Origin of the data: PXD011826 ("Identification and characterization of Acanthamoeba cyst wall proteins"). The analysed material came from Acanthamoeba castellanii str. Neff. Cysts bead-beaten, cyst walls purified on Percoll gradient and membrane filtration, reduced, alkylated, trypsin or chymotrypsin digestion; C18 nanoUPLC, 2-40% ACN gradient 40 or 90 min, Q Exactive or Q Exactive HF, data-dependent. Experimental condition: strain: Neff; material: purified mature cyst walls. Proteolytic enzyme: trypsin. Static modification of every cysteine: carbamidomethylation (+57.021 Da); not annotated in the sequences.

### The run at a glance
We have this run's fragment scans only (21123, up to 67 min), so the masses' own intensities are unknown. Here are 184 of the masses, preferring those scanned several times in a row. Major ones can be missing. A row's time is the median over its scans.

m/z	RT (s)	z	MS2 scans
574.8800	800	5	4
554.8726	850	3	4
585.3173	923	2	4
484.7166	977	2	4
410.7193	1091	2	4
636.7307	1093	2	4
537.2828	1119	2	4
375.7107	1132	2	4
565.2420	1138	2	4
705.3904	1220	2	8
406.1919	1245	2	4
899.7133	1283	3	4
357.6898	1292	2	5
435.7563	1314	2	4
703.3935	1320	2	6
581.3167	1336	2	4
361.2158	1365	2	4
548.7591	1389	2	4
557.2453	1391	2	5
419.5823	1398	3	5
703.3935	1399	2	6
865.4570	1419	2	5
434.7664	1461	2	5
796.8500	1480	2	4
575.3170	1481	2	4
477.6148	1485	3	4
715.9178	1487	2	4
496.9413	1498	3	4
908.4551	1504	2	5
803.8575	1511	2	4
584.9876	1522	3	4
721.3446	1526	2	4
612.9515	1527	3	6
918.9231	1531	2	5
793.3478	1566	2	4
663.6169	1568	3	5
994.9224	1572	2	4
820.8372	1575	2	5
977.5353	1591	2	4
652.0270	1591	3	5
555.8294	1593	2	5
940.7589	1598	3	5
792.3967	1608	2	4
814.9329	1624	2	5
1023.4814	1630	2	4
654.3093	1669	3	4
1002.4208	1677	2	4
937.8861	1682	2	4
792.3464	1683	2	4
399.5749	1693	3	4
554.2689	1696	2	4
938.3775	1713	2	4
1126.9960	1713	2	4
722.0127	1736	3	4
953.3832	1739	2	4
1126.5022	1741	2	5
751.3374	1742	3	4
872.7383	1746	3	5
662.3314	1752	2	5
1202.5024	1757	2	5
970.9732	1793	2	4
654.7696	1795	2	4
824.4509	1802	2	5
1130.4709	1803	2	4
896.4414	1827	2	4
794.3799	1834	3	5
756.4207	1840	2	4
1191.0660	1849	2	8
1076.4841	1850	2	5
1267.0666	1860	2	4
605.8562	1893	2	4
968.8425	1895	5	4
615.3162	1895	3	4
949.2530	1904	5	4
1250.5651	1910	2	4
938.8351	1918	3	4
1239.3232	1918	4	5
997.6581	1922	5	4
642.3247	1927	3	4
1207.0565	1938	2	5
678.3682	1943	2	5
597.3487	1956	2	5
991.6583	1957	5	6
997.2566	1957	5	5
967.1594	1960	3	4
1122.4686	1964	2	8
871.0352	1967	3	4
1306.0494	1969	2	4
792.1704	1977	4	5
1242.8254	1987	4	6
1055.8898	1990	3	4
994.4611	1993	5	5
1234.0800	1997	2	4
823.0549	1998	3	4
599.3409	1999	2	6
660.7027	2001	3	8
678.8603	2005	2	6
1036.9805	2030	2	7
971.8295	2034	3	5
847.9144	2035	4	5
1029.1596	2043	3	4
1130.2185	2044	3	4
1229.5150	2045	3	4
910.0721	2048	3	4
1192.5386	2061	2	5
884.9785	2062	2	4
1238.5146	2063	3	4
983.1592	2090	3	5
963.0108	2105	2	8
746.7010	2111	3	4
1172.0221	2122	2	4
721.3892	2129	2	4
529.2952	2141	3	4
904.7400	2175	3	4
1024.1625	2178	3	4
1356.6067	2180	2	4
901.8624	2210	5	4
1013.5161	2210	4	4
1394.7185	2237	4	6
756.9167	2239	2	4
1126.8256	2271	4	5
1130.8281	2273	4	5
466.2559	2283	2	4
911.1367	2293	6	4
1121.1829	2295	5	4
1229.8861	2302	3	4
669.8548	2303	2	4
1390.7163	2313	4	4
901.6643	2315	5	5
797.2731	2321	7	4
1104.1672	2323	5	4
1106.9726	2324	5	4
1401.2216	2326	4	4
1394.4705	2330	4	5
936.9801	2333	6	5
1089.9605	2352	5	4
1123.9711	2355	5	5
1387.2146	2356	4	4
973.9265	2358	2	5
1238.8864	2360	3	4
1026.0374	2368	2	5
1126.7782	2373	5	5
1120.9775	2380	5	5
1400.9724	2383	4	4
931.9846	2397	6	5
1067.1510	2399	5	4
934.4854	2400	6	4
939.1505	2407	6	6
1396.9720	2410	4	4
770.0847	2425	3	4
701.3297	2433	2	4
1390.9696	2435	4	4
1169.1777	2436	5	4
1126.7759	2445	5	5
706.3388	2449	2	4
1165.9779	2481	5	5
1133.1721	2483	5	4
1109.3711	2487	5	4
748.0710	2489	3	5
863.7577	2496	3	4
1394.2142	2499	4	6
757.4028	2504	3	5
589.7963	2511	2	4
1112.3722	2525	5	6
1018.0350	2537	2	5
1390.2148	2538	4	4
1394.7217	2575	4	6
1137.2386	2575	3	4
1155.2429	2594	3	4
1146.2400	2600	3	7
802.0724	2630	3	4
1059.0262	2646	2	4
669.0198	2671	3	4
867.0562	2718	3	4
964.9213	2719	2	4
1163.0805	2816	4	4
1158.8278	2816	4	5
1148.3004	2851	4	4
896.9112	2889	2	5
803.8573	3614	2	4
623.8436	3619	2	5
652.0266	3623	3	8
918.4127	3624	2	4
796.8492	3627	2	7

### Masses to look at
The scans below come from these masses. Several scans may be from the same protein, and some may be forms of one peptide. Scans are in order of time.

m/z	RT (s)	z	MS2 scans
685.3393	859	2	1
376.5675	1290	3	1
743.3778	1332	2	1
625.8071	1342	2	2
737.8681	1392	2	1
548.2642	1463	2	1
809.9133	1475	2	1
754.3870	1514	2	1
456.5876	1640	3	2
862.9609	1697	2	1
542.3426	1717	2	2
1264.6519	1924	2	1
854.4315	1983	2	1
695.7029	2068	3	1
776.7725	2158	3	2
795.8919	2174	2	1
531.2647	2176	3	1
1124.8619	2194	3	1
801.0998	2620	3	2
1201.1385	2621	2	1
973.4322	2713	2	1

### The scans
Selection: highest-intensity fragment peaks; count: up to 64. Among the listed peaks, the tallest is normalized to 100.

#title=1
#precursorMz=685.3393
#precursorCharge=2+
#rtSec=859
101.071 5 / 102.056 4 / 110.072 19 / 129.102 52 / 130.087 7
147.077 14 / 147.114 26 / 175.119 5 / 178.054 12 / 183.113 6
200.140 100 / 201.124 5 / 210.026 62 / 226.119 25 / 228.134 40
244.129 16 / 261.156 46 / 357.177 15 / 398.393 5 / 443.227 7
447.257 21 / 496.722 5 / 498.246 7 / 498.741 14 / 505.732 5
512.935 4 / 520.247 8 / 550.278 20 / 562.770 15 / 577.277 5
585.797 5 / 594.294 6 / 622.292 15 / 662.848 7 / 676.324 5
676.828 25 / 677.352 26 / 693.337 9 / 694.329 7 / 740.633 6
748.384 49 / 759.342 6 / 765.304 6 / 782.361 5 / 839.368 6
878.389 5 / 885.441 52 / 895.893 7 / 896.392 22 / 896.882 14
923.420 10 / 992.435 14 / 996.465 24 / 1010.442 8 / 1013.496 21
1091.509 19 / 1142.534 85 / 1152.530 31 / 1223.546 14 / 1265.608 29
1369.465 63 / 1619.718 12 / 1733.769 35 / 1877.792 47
Possible sequences:
- NIEQHATESVNK | very strong
Protein: RabE family small GTPase (ACA1_376480, L8HGB4)
Fragment ions: 200.140 (a2+), 1142.534 (y10+), 129.102 (y1-H2O+), 885.441 (y8+), 748.384 (y7+), 261.156 (y2+), 228.134 (b2+), 147.114 (y1+), 677.352 (y6+), 676.828 (precursor-NH3++), 996.465 (y9-NH3+), 447.257 (y4+), 1013.496 (y9+), 1091.509 (b10-H2O+), 110.072 (immonium H), 244.129 (y2-NH3+), 357.177 (b3+), 562.770 (y10-H2O++), 622.292 (b5+), 498.741 (y9-NH3++), 992.435 (b9-H2O+), 1223.546 (b11+), 923.420 (b8+), 693.337 (b6+), 1010.442 (b9+), 130.087 (y1-NH3+), 443.227 (y8++), 498.246 (y9-H2O++), 505.732 (b9++), 676.324 (precursor-H2O++), 101.071 (immonium Q), 496.722 (b9-H2O++), 102.056 (immonium E)

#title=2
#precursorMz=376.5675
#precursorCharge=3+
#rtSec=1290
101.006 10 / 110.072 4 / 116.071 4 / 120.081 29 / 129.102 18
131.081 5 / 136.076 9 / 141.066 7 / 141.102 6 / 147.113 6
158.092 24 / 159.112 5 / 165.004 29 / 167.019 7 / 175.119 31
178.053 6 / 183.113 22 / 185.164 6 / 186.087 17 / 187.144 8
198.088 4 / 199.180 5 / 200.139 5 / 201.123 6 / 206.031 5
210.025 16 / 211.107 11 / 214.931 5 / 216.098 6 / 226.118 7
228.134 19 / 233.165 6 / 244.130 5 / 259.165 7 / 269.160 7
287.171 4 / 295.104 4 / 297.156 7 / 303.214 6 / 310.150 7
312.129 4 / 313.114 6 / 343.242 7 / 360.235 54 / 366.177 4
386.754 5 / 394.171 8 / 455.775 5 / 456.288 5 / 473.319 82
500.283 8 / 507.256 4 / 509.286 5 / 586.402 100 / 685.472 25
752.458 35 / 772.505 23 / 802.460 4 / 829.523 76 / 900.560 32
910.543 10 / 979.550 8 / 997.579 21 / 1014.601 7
Possible sequences:
- LNAGSVILGKR | very strong
Protein: Universal stress domain containing protein (ACA1_376810, L8HIJ5)
Fragment ions: 586.402 (y5+), 473.319 (y4+), 829.523 (y8+), 360.235 (y3+), 900.560 (y9+), 175.119 (y1+), 685.472 (y6+), 158.092 (y1-NH3+), 772.505 (y7+), 997.579 (y10-NH3+), 228.134 (b2+), 186.087 (internal-NA), 211.107 (b2-NH3+), 1014.601 (y10+), 343.242 (y6++), 226.118 (internal-GSV-H2O), 303.214 (y2+), 216.098 (internal-AGS), 456.288 (y4-NH3+), 386.754 (y7++), 200.139 (a2+), 244.130 (internal-GSV), 198.088 (internal-AGS-H2O)

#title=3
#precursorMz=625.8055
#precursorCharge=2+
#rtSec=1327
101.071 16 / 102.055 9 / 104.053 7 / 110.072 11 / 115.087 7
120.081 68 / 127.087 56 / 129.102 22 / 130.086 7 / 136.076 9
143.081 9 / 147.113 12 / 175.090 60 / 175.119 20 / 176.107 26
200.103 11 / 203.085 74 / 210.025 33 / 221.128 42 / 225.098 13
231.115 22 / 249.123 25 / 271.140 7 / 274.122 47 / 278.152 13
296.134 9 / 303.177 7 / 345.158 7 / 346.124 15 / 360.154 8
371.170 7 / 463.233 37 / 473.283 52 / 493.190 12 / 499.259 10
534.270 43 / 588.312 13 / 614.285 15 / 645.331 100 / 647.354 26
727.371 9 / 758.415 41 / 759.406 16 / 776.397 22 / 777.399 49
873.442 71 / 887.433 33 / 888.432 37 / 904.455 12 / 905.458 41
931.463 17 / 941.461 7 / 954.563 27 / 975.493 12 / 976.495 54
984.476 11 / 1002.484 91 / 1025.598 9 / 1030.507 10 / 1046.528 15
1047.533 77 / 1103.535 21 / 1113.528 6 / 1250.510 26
Possible sequences:
- FTEDLGDGIQR | very strong
Protein: Universal stress domain containing protein (ACA1_376810, L8HIJ5)
Fragment ions: 645.331 (y6+), 1002.484 (y9+), 873.442 (y8+), 120.081 (immonium F), 473.283 (y4+), 221.128 (a2+), 758.415 (y7+), 249.123 (b2+), 231.115 (b2-H2O+), 1103.535 (y10+), 175.119 (y1+), 101.071 (immonium Q), 346.124 (internal-TED), 588.312 (y5+), 493.190 (b4+), 984.476 (y9-H2O+), 102.055 (immonium E), 360.154 (b3-H2O+), 303.177 (y2+)
Another precursor seems to contribute: AMAAQELAGQMK, charge 2, m/z 624.81; its peaks: 147.113 (y1+), 203.085 (b2+), 274.122 (b3+), 278.152 (y2+), 345.158 (b4+), 463.233 (y4+), 534.270 (y5+), 647.354 (y6+), 776.397 (y7+), 904.455 (y8+), 975.493 (y9+), 1046.528 (y10+)

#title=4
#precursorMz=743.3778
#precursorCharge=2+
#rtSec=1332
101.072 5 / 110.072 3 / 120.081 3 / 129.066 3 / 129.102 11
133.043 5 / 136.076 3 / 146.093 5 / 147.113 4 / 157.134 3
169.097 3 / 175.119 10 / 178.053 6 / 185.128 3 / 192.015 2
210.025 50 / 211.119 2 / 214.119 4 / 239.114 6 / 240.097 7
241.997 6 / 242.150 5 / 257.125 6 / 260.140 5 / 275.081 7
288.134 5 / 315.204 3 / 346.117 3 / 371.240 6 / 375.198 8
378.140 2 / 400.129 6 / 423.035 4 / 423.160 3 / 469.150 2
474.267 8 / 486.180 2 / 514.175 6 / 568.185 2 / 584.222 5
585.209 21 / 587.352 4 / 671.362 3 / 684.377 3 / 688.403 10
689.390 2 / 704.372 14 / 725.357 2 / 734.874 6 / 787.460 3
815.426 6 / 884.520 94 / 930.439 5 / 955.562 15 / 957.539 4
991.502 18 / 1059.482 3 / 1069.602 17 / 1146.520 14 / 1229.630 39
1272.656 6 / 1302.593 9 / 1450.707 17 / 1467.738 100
Possible sequences:
- QQCNAPVTLVAER | very strong
Protein: Universal stress domain containing protein (ACA1_376810, L8HIJ5)
Fragment ions: 884.520 (y8+), 1229.630 (y11+), 585.209 (b5-NH3+), 1069.602 (y10+), 955.562 (y9+), 175.119 (y1+), 688.403 (y6+), 375.198 (y3+), 474.267 (y4+), 240.097 (b2-NH3+), 275.081 (internal-CN), 239.114 (b2-H2O+), 514.175 (b4-NH3+), 257.125 (b2+), 400.129 (b3-NH3+), 101.072 (a1+), 584.222 (b5-H2O+), 133.043 (immonium C(cam)), 587.352 (y5+), 787.460 (y7+), 169.097 (internal-AP), 346.117 (internal-CNA)

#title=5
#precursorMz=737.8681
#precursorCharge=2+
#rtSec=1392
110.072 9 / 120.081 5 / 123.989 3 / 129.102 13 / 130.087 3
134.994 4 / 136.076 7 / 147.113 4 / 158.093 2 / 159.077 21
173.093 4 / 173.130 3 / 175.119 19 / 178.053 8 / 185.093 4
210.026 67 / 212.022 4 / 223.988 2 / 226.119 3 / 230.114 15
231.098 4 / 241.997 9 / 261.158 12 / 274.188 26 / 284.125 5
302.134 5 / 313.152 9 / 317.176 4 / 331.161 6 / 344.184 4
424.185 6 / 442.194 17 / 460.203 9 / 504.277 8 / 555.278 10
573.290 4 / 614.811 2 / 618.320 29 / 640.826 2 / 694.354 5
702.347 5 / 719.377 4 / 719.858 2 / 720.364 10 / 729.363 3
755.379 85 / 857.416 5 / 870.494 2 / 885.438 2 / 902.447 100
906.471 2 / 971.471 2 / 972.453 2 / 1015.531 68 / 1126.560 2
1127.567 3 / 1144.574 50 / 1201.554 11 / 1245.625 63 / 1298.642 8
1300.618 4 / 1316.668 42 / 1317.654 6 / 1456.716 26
Possible sequences:
- SAATELFHNTEVR | very strong
Protein: CBS domain containing protein (ACA1_273500, L8GG64)
Fragment ions: 902.447 (y7+), 755.379 (y6+), 1015.531 (y8+), 1245.625 (y10+), 1144.574 (y9+), 1316.668 (y11+), 618.320 (y5+), 274.188 (y2+), 159.077 (b2+), 175.119 (y1+), 442.194 (b5-H2O+), 230.114 (b3+), 261.158 (internal-LF), 1201.554 (b11+), 720.364 (b7+), 555.278 (b6-H2O+), 460.203 (b5+), 313.152 (b4-H2O+), 110.072 (immonium H), 1298.642 (y11-H2O+), 504.277 (y4+), 331.161 (b4+), 694.354 (y12++), 302.134 (internal-ATE), 702.347 (b7-H2O+), 120.081 (immonium F), 284.125 (internal-ATE-H2O), 857.416 (b8+), 231.098 (internal-TE), 573.290 (b6+), 344.184 (internal-TEL), 173.093 (internal-AT), 1300.618 (b12+), 729.363 (precursor-NH3++), 1126.560 (y9-H2O+), 158.093 (y1-NH3+)

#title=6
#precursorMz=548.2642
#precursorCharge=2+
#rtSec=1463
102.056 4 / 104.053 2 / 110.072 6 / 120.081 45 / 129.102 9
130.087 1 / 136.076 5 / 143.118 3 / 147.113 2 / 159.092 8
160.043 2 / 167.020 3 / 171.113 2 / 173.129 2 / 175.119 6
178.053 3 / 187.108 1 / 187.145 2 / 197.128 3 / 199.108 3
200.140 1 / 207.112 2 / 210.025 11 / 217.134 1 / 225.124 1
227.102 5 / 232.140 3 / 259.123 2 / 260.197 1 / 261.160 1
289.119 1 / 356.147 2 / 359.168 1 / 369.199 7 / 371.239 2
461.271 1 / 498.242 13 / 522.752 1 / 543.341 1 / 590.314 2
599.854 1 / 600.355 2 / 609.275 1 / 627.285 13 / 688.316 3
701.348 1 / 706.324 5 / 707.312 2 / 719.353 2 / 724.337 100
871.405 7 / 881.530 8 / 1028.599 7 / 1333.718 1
Possible sequences:
- [Gln->pyro-Glu]-QLFPEEHGR | very strong
Protein: CBS domain containing protein (ACA1_273500, L8GG64)
Fragment ions: 724.337 (y6+), 120.081 (immonium F), 627.285 (y5+), 498.242 (y4+), 369.199 (y3+), 871.405 (y7+), 175.119 (y1+), 110.072 (immonium H), 227.102 (internal-PE), 706.324 (y6-H2O+), 102.056 (immonium E), 199.108 (internal-PE-CO), 232.140 (y2+), 197.128 (a2+), 707.312 (y6-NH3+), 356.147 (internal-PEE), 207.112 (b2-H2O+), 225.124 (b2+), 609.275 (y5-H2O+), 261.160 (internal-LF)

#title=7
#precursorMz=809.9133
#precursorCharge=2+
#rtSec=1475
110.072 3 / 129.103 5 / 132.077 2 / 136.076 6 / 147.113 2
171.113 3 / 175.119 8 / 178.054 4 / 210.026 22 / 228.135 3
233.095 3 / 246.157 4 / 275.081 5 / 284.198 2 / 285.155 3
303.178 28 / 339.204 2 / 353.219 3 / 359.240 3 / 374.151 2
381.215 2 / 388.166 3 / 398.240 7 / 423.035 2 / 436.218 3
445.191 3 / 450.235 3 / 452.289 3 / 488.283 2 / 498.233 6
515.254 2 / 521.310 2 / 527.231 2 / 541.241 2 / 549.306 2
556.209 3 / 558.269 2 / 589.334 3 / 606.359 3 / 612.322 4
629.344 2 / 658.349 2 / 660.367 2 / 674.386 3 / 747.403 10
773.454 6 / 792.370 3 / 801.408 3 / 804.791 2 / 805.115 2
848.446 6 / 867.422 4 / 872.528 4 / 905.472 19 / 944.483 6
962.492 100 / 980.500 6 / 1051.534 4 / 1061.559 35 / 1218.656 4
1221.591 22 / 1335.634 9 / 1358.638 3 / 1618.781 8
Possible sequences:
- LGLNCVGGTSATEIAR | very strong
Protein: Enoyl-[acyl-carrier-protein] reductase, mitochondrial (ACA1_070350, L8HDW9)
Fragment ions: 962.492 (y10+), 1061.559 (y11+), 1221.591 (y12+), 905.472 (y9+), 747.403 (y7+), 1335.634 (y13+), 175.119 (y1+), 398.240 (b4+), 848.446 (y8+), 944.483 (y10-H2O+), 275.081 (internal-NC), 246.157 (y2+), 285.155 (internal-GLN), 801.408 (precursor-NH3++), 171.113 (b2+), 228.135 (internal-LN), 359.240 (y3+), 589.334 (y5+), 388.166 (internal-LNC), 558.269 (b5+), 374.151 (internal-NCV), 284.198 (b3+), 660.367 (y6+), 488.283 (y4+), 541.241 (b5-NH3+), 381.215 (b4-NH3+)

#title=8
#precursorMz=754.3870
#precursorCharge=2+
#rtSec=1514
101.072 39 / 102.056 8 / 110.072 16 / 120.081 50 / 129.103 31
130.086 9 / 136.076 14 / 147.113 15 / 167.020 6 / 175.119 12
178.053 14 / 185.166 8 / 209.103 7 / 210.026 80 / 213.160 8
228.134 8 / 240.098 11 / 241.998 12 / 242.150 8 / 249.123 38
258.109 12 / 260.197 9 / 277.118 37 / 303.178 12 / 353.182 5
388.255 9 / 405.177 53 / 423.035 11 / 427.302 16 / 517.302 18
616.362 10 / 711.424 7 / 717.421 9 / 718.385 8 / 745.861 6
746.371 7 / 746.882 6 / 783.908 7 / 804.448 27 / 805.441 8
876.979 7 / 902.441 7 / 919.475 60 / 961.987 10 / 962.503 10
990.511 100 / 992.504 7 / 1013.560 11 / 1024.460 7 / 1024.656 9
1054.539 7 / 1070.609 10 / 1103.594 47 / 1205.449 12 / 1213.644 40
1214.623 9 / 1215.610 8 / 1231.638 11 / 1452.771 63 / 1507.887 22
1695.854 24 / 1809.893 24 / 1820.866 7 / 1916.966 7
Possible sequences:
- FEQLADSTVEQLK | very strong
Protein: CBS domain containing protein (ACA1_273500, L8GG64)
Fragment ions: 990.511 (y9+), 919.475 (y8+), 405.177 (b3+), 120.081 (immonium F), 1103.594 (y10+), 1213.644 (y11-H2O+), 101.072 (immonium Q), 249.123 (a2+), 277.118 (b2+), 129.103 (y1-H2O+), 804.448 (y7+), 517.302 (y4+), 147.113 (y1+), 258.109 (internal-EQ), 240.098 (internal-EQ-H2O), 616.362 (y5+), 717.421 (y6+), 1214.623 (y11-NH3+), 260.197 (y2+), 388.255 (y3+), 130.086 (y1-NH3+), 242.150 (internal-QL), 102.056 (immonium E), 902.441 (y8-NH3+)

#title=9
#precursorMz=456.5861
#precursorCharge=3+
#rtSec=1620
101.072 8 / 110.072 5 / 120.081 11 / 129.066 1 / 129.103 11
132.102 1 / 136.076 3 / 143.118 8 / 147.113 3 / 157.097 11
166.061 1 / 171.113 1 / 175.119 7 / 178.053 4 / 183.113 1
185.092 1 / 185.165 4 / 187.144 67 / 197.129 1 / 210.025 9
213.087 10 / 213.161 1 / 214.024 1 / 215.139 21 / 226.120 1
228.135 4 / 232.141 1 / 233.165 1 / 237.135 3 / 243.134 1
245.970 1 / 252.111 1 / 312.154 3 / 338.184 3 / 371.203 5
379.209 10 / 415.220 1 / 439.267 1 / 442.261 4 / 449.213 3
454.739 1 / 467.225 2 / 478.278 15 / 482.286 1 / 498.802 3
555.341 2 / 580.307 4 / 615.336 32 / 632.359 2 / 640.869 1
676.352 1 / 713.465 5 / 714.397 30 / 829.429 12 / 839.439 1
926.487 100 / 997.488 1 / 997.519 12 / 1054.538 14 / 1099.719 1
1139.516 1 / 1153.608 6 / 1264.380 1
Possible sequences:
- TLVGAPDVHVFGR | very strong
Protein: Uncharacterized protein (ACA1_202670, L8GSV7)
Fragment ions: 926.487 (y8+), 187.144 (a2+), 615.336 (y5+), 714.397 (y6+), 215.139 (b2+), 478.278 (y4+), 1054.538 (y10+), 997.519 (y9+), 829.429 (y7+), 157.097 (internal-VG), 120.081 (immonium F), 129.103 (internal-VG-CO), 379.209 (y3+), 213.087 (internal-PD), 101.072 (internal-GA-CO), 175.119 (y1+), 1153.608 (y11+), 110.072 (immonium H), 228.135 (internal-VGA), 442.261 (b5+), 185.165 (internal-LV-CO), 237.135 (internal-VH), 449.213 (internal-PDVH), 312.154 (internal-PDV), 185.092 (internal-PD-CO), 415.220 (y7++), 454.739 (y8-H2O++), 197.129 (b2-H2O+), 226.120 (internal-GAP), 129.066 (internal-GA), 232.141 (y2+), 213.161 (internal-LV)

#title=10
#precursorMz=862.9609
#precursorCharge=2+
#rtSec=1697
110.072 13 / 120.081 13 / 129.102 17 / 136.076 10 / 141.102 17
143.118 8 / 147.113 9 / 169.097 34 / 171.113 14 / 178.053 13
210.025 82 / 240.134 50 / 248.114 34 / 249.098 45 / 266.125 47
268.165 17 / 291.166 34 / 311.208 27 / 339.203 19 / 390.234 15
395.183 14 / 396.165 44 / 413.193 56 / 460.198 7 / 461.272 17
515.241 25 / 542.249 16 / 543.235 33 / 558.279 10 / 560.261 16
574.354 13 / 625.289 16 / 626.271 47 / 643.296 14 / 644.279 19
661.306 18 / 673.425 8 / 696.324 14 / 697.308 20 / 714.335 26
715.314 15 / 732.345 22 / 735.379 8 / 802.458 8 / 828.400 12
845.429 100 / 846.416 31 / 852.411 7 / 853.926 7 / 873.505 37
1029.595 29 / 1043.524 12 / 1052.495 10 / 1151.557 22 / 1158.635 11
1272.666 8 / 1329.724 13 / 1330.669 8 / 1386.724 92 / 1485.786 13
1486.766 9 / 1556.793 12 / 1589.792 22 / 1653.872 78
Possible sequences:
- APAVGGNEGVAEVLAVGSK | very strong
Protein: Enoyl-[acyl-carrier-protein] reductase, mitochondrial (ACA1_070350, L8HDW9)
Fragment ions: 1386.724 (y15+), 1653.872 (y18+), 240.134 (b3+), 873.505 (y9+), 169.097 (b2+), 291.166 (y3+), 1029.595 (y11+), 311.208 (a4+), 1151.557 (b13+), 339.203 (b4+), 461.272 (y5+), 129.102 (y1-H2O+), 141.102 (a2+), 268.165 (internal-PAV), 390.234 (y4+), 696.324 (b8+), 1485.786 (y16+), 574.354 (y6+), 1158.635 (y12+), 1052.495 (b12+), 147.113 (y1+), 802.458 (y8+), 1272.666 (y13+), 673.425 (y7+), 852.411 (b10+)

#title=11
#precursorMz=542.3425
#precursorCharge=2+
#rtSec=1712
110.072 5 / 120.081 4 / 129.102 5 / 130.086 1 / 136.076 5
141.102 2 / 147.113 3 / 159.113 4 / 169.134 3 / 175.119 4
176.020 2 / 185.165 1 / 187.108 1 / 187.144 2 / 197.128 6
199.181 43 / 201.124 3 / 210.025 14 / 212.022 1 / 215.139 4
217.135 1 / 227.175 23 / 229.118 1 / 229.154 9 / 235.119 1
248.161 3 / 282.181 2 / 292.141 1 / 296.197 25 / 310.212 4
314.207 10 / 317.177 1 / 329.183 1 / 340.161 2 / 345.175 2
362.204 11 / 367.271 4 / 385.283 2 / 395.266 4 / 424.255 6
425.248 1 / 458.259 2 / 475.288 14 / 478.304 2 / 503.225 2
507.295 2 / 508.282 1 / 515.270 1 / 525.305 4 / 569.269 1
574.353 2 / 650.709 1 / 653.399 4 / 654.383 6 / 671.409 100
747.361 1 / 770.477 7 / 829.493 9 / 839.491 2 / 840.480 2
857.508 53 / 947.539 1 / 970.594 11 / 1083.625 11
Possible sequences:
- ILSVPVLNTK | very strong
Protein: CBS domain containing protein (ACA1_273500, L8GG64)
Fragment ions: 671.409 (y6+), 857.508 (y8+), 199.181 (a2+), 296.197 (b3-H2O+), 227.175 (b2+), 475.288 (y4+), 970.594 (y9+), 362.204 (y3+), 314.207 (b3+), 770.477 (y7+), 424.255 (internal-PVLN), 197.128 (internal-VP), 654.383 (y6-NH3+), 129.102 (y1-H2O+), 653.399 (y6-H2O+), 395.266 (b4-H2O+), 310.212 (internal-PVL), 525.305 (internal-PVLNT), 159.113 (internal-SV-CO), 248.161 (y2+), 169.134 (internal-VP-CO), 201.124 (internal-LS), 147.113 (y1+), 345.175 (y3-NH3+), 839.491 (y8-H2O+), 574.353 (y5+), 840.480 (y8-NH3+), 458.259 (y4-NH3+), 130.086 (y1-NH3+), 187.108 (internal-SV), 329.183 (internal-LNT)

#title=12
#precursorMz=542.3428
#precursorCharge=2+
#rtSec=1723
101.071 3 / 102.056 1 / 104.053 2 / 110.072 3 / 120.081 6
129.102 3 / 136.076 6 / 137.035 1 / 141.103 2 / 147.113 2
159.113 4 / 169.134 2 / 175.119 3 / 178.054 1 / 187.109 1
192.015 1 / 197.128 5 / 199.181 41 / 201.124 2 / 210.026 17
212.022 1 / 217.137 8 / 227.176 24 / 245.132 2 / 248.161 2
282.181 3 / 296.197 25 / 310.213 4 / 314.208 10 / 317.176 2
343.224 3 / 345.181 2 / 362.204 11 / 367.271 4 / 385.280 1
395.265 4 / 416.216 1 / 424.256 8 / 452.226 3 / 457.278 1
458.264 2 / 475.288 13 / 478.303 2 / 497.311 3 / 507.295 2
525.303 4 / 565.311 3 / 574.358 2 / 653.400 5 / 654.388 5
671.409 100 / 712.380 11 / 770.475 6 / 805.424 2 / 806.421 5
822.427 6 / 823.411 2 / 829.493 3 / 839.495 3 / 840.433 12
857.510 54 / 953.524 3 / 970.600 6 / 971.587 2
Same precursor as scan 11 and at about the same time. Shared peaks include that scan's y2+, y3+, y4+, y5+, y6+, y7+, y8+ and y9+.
Possible sequences:
- ILSVPVLNTK | very strong
Protein: CBS domain containing protein (ACA1_273500, L8GG64)
Fragment ions: 671.409 (y6+), 857.510 (y8+), 199.181 (a2+), 296.197 (b3-H2O+), 227.176 (b2+), 475.288 (y4+), 362.204 (y3+), 314.208 (b3+), 424.256 (internal-PVLN), 970.600 (y9+), 770.475 (y7+), 197.128 (internal-VP), 653.400 (y6-H2O+), 654.388 (y6-NH3+), 525.303 (internal-PVLNT), 159.113 (internal-SV-CO), 395.265 (b4-H2O+), 310.213 (internal-PVL), 839.495 (y8-H2O+), 129.102 (y1-H2O+), 169.134 (internal-VP-CO), 458.264 (y4-NH3+), 248.161 (y2+), 574.358 (y5+), 147.113 (y1+), 345.181 (y3-NH3+), 201.124 (internal-LS), 187.109 (internal-SV), 457.278 (y4-H2O+)

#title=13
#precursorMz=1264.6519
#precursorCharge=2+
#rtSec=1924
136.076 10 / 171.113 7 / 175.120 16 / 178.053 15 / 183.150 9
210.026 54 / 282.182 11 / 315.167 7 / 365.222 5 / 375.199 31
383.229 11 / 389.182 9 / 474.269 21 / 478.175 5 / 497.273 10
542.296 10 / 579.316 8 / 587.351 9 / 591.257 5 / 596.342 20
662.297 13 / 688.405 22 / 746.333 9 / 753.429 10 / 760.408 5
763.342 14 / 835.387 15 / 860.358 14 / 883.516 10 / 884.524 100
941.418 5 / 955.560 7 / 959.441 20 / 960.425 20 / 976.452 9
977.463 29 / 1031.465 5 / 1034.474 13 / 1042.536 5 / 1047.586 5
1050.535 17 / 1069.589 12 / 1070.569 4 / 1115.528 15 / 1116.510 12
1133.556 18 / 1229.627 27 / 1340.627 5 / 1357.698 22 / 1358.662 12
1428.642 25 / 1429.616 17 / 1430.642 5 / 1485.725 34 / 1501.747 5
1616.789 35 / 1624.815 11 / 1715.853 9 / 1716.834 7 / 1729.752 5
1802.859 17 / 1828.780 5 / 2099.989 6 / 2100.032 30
Possible sequences:
- AVLGSPSLSVMQQCNAPVTLVAER via the M+1 peak | very strong
Protein: Universal stress domain containing protein (ACA1_376810, L8HIJ5)
Fragment ions: 884.524 (y8+), 1616.789 (y14+), 1485.725 (y13+), 375.199 (y3+), 2100.032 (y19+), 1229.627 (y11+), 688.405 (y6+), 1357.698 (y12+), 474.269 (y4+), 1050.535 (y19++), 175.120 (y1+), 1069.589 (y10+), 1715.853 (y15+), 587.351 (y5+), 955.560 (y9+), 171.113 (b2+)

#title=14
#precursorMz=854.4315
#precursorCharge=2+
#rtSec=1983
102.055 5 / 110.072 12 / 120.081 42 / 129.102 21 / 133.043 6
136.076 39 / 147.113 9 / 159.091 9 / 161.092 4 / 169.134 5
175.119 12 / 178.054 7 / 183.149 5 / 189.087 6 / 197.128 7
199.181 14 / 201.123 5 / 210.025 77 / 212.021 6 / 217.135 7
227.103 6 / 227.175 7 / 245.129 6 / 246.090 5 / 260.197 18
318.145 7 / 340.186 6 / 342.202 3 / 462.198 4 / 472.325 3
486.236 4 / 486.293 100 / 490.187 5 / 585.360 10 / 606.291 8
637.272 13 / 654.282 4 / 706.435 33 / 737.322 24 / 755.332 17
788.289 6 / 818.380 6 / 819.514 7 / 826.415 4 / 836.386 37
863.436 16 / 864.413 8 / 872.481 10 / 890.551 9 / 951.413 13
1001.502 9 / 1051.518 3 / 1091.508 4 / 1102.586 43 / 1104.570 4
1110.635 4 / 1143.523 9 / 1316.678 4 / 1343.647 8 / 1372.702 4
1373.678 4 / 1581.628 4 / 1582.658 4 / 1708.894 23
Possible sequences:
- TSFGNVTETWVPELK | very strong
Protein: Rho family GTPase (ACA1_204080, L8GUP4)
Fragment ions: 486.293 (y4+), 1102.586 (y9+), 120.081 (immonium F), 836.386 (b8+), 129.102 (y1-H2O+), 260.197 (y2+), 872.481 (y7+), 585.360 (y5+), 159.091 (immonium W), 147.113 (y1+), 606.291 (b6+), 318.145 (b3-H2O+), 189.087 (b2+), 340.186 (internal-PEL), 818.380 (b8-H2O+), 490.187 (b5-NH3+), 102.055 (immonium E), 161.092 (a2+), 1372.702 (y12+)

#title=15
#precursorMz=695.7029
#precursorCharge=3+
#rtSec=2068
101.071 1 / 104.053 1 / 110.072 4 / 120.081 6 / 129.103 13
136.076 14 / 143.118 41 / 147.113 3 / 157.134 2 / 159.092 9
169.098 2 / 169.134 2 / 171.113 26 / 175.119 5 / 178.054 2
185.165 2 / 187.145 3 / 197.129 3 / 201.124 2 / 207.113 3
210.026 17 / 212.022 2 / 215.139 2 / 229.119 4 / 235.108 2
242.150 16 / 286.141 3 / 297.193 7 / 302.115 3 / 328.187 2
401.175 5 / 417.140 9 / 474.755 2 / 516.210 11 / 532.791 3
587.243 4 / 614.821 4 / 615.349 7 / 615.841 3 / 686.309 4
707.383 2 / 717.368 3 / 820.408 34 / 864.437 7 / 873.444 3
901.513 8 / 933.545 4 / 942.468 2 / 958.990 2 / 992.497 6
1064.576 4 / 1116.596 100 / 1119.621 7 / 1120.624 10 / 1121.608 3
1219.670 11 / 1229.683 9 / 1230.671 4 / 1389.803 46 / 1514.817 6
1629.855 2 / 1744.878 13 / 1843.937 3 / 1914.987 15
Possible sequences:
- GIAVDDWVIPAKPGFGTWR | very strong
Protein: Enoyl-[acyl-carrier-protein] reductase, mitochondrial (ACA1_070350, L8HDW9)
Fragment ions: 1116.596 (y10+), 143.118 (a2+), 820.408 (y7+), 171.113 (b2+), 242.150 (b3+), 1914.987 (y17+), 1744.878 (y15+), 516.210 (internal-VDDW), 417.140 (internal-DDW), 1229.683 (y11+), 159.092 (immonium W), 615.349 (y11++), 864.437 (y15-NH3++), 297.193 (internal-PAK), 1514.817 (y13+), 120.081 (immonium F), 175.119 (y1+), 1843.937 (y16+), 302.115 (internal-DW), 286.141 (internal-AVD), 169.098 (internal-PA), 1629.855 (y14+), 474.755 (y8++)

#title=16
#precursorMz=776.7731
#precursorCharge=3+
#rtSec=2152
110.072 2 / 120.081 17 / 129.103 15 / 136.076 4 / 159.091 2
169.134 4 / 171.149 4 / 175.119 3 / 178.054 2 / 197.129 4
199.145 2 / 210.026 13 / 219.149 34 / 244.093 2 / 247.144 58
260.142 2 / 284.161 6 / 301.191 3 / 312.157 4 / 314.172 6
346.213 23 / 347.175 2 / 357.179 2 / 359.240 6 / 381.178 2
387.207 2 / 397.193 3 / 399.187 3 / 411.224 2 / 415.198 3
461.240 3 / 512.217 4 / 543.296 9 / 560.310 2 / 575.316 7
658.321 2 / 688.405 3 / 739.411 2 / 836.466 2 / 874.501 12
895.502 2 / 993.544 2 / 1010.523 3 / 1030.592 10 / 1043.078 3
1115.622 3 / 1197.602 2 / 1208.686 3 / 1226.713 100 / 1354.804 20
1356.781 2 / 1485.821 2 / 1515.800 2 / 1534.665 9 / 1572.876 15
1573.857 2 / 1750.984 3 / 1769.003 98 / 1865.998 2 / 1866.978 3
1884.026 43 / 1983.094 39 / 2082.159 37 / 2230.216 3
Possible sequences:
- VFVVDPVSMKPVGVVSLTDIAR | moderate
Fragment ions: 1226.713 (y12+), 1769.003 (y17+), 247.144 (b2+), 1884.026 (y18+), 1983.094 (y19+), 2082.159 (y20+), 219.149 (a2+), 346.213 (b3+), 1354.804 (y13+), 120.081 (immonium F), 1572.876 (y15+), 874.501 (y8+), 1030.592 (y10+), 543.296 (internal-PVSMK), 575.316 (y5+), 359.240 (y3+), 314.172 (internal-VVD), 284.161 (internal-PVS), 169.134 (internal-PV-CO), 171.149 (internal-VV-CO), 197.129 (internal-PV), 312.157 (internal-VDP), 175.119 (y1+), 1750.984 (y17-H2O+), 415.198 (internal-PVSM), 461.240 (internal-FVVD), 399.187 (internal-DPVS), 688.405 (y6+), 560.310 (b5+), 199.145 (internal-VV), 260.142 (internal-MK), 347.175 (internal-SMK), 411.224 (internal-VVDP)

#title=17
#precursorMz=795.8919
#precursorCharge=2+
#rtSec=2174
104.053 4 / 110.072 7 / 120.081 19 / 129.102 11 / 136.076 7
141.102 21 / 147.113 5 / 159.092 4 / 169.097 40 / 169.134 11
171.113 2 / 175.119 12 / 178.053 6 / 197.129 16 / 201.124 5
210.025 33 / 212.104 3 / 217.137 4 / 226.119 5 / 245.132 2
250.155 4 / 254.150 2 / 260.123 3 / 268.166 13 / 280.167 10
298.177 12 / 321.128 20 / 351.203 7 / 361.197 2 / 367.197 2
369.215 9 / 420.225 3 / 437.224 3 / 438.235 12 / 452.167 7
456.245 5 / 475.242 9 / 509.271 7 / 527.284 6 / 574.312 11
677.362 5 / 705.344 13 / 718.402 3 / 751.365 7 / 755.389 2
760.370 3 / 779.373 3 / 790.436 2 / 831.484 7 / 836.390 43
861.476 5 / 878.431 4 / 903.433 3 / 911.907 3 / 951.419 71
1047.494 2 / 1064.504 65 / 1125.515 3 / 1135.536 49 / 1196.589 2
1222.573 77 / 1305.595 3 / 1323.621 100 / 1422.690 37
Possible sequences:
- APVTSAIDMMVNWR | very strong
Protein: CBS domain containing protein (ACA1_273500, L8GG64)
Fragment ions: 1323.621 (y11+), 1222.573 (y10+), 951.419 (y7+), 1064.504 (y8+), 1135.536 (y9+), 836.390 (y6+), 169.097 (b2+), 1422.690 (y12+), 141.102 (a2+), 197.129 (internal-PV), 705.344 (y5+), 268.166 (b3+), 438.235 (b5-H2O+), 175.119 (y1+), 298.177 (internal-PVT), 169.134 (internal-PV-CO), 574.312 (y4+), 280.167 (internal-PVT-H2O), 475.242 (y3+), 369.215 (b4+), 509.271 (b6-H2O+), 351.203 (b4-H2O+), 751.365 (y13-H2O++), 527.284 (b6+), 456.245 (b5+), 201.124 (internal-VT), 250.155 (b3-H2O+), 159.092 (immonium W), 104.053 (immonium M), 260.123 (internal-TSA), 760.370 (y13++), 755.389 (b8+), 361.197 (y2+)

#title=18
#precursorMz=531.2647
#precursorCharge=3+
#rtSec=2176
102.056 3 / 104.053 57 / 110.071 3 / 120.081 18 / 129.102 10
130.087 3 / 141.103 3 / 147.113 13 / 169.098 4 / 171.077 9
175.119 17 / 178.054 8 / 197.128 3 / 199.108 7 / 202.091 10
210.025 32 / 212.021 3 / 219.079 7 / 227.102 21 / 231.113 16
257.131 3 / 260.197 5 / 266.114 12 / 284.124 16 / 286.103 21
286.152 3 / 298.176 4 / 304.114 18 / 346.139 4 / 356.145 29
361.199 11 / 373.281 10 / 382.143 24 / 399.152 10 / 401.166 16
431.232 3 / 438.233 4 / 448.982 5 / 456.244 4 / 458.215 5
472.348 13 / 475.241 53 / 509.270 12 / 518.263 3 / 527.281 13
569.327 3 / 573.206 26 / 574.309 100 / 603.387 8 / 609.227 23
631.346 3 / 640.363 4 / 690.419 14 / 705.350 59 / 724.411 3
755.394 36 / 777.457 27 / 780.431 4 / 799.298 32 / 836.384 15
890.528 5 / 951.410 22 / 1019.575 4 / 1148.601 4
Possible sequences:
- APVTSAIDMMVNWR via the M+1 peak | very strong
Protein: CBS domain containing protein (ACA1_273500, L8GG64)
Fragment ions: 574.309 (y4+), 705.350 (y5+), 104.053 (immonium M), 475.241 (y3+), 755.394 (b8+), 951.410 (y7+), 175.119 (y1+), 836.384 (y6+), 527.281 (b6+), 509.270 (b6-H2O+), 361.199 (y2+), 458.215 (y3-NH3+), 438.233 (b5-H2O+), 456.244 (b5+), 298.176 (internal-PVT), 169.098 (b2+), 640.363 (b7+), 141.103 (a2+), 197.128 (internal-PV), 569.327 (internal-PVTSAI)

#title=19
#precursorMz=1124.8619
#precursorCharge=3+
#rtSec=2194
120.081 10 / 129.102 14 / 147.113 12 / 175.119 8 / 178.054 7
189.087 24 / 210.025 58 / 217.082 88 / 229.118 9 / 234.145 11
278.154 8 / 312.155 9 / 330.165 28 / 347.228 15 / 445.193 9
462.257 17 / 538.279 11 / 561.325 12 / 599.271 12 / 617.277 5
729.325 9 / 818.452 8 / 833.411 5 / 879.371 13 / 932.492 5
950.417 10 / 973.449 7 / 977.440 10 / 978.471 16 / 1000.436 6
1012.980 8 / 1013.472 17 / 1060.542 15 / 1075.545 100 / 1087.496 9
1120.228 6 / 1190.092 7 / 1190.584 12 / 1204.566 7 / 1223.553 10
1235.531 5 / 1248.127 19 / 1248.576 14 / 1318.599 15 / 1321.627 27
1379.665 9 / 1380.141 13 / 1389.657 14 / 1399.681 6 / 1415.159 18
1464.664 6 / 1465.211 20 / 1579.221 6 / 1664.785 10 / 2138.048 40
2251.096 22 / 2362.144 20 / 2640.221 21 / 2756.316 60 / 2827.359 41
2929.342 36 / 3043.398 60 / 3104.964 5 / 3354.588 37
Possible sequences:
- SELDTADFDQLLASSDKFANEPCGSIVDLSK | very strong
Protein: CBS domain containing protein (ACA1_273500, L8GG64)
Fragment ions: 1075.545 (y10+), 217.082 (b2+), 3043.398 (y28+), 2756.316 (y25+), 2827.359 (y26+), 2138.048 (y20+), 330.165 (b3+), 189.087 (a2+), 2251.096 (y21+), 2362.144 (y22-NH3+), 462.257 (y4+), 347.228 (y3+), 1389.657 (y13+), 129.102 (y1-H2O+), 879.371 (b8+), 599.271 (b6-H2O+), 561.325 (y5+), 147.113 (y1+), 1190.584 (y22++ M+1), 538.279 (y10++), 234.145 (y2+), 120.081 (immonium F), 445.193 (b4+), 312.155 (b3-H2O+), 229.118 (internal-LD), 818.452 (y8+), 1012.980 (y19++), 1204.566 (y11+), 1190.092 (y22++), 1235.531 (b11+), 617.277 (b6+)

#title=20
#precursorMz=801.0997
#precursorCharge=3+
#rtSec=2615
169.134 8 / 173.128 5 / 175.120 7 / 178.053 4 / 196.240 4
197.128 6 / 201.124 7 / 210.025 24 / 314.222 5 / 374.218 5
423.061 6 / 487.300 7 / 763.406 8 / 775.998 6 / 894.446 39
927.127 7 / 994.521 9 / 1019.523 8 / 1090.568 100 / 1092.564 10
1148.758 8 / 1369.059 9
Possible sequences:
- SLTPTQLESLQLPVMEFLAQR | strong
Protein: CBS domain containing protein (ACA1_072490, L8HEH7)
Fragment ions: 1090.568 (y9+), 894.446 (y7+), 1092.564 (y19-NH3++), 169.134 (internal-PV-CO), 763.406 (y6+), 201.124 (b2+), 175.120 (y1+), 487.300 (y4+), 197.128 (internal-PV), 173.128 (a2+), 374.218 (y3+)

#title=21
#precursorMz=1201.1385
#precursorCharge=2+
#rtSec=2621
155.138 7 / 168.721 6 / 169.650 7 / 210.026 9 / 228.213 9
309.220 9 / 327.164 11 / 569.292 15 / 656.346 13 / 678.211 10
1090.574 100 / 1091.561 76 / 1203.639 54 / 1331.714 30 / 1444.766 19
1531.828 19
Possible sequences:
- SLTPTQLESLQLPVMEFLAQR | weak
Protein: CBS domain containing protein (ACA1_072490, L8HEH7), if the peptide is right
Fragment ions: 1090.574 (y9+), 1203.639 (y10+), 1331.714 (y11+), 1531.828 (y13+), 569.292 (internal-PTQLE), 327.164 (internal-PTQ)

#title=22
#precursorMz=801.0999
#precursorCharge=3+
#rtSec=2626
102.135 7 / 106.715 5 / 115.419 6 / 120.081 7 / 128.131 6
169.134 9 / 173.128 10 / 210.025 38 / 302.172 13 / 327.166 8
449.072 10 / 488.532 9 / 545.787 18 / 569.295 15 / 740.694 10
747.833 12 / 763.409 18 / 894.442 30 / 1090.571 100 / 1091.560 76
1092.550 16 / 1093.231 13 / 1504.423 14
The same precursor as scan 20 and at about the same time. The peaks in common include that scan's y6+, y7+ and y9+.
Possible sequences:
- SLTPTQLESLQLPVMEFLAQR | weak
Protein: CBS domain containing protein (ACA1_072490, L8HEH7), if the peptide is right
Fragment ions: 1090.571 (y9+), 894.442 (y7+), 763.409 (y6+), 545.787 (y9++), 569.295 (internal-PTQLE), 302.172 (b3+), 173.128 (a2+), 327.166 (internal-PTQ), 120.081 (immonium F)

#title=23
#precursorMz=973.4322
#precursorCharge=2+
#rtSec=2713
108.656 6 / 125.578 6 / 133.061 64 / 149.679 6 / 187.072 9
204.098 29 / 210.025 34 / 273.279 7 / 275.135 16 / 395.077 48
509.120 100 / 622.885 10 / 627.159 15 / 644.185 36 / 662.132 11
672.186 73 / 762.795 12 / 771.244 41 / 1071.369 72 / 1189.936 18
Possible sequences: no confident match

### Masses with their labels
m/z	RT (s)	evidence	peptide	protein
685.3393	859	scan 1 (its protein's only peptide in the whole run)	NIEQHATESVNK	RabE family small GTPase (L8HGB4) (rests on one peptide)
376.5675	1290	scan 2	LNAGSVILGKR	Universal stress domain containing protein (L8HIJ5)
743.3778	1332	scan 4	QQCNAPVTLVAER	Universal stress domain containing protein (L8HIJ5)
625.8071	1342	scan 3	FTEDLGDGIQR	Universal stress domain containing protein (L8HIJ5)
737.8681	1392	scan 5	SAATELFHNTEVR	CBS domain containing protein (L8GG64)
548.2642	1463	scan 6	[Gln->pyro-Glu]-QLFPEEHGR	CBS domain containing protein (L8GG64)
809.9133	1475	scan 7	LGLNCVGGTSATEIAR	Enoyl-[acyl-carrier-protein] reductase, mitochondrial (L8HDW9)
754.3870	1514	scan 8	FEQLADSTVEQLK	CBS domain containing protein (L8GG64)
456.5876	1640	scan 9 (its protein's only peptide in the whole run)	TLVGAPDVHVFGR	Uncharacterized protein (L8GSV7) (rests on one peptide)
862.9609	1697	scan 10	APAVGGNEGVAEVLAVGSK	Enoyl-[acyl-carrier-protein] reductase, mitochondrial (L8HDW9)
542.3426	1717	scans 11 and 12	ILSVPVLNTK	CBS domain containing protein (L8GG64)
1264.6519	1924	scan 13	AVLGSPSLSVMQQCNAPVTLVAER via the M+1 peak	Universal stress domain containing protein (L8HIJ5)
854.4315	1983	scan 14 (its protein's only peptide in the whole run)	TSFGNVTETWVPELK	Rho family GTPase (L8GUP4) (rests on one peptide)
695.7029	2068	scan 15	GIAVDDWVIPAKPGFGTWR	Enoyl-[acyl-carrier-protein] reductase, mitochondrial (L8HDW9)
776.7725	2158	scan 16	VFVVDPVSMKPVGVVSLTDIAR (uncertain)	-
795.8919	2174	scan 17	APVTSAIDMMVNWR	CBS domain containing protein (L8GG64)
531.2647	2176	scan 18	APVTSAIDMMVNWR via the M+1 peak	CBS domain containing protein (L8GG64)
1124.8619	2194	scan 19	SELDTADFDQLLASSDKFANEPCGSIVDLSK	CBS domain containing protein (L8GG64)
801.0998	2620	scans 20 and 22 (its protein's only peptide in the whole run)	SLTPTQLESLQLPVMEFLAQR	CBS domain containing protein (L8HEH7) (rests on one peptide)
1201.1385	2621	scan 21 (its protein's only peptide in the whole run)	SLTPTQLESLQLPVMEFLAQR (uncertain)	CBS domain containing protein (L8HEH7), if the peptide is right (rests on one peptide)
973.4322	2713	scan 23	no label	-

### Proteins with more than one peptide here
- Scans 2, 3, 4 and 13: 4 peptides of Universal stress domain containing protein (ACA1_376810, L8HIJ5). These scans cover residues 58-68, 255-265 and 274-297 of its 303 residues.
- Scans 5, 6, 8, 11, 12, 17, 18 and 19: 6 peptides of CBS domain containing protein (ACA1_273500, L8GG64). These scans cover residues 7-28, 50-59, 85-115, 126-139 and 172-184 of its 189 residues.
- Scans 7, 10 and 15: 3 peptides of Enoyl-[acyl-carrier-protein] reductase, mitochondrial (ACA1_070350, L8HDW9). These scans cover residues 95-113, 116-134 and 254-269 of its 369 residues.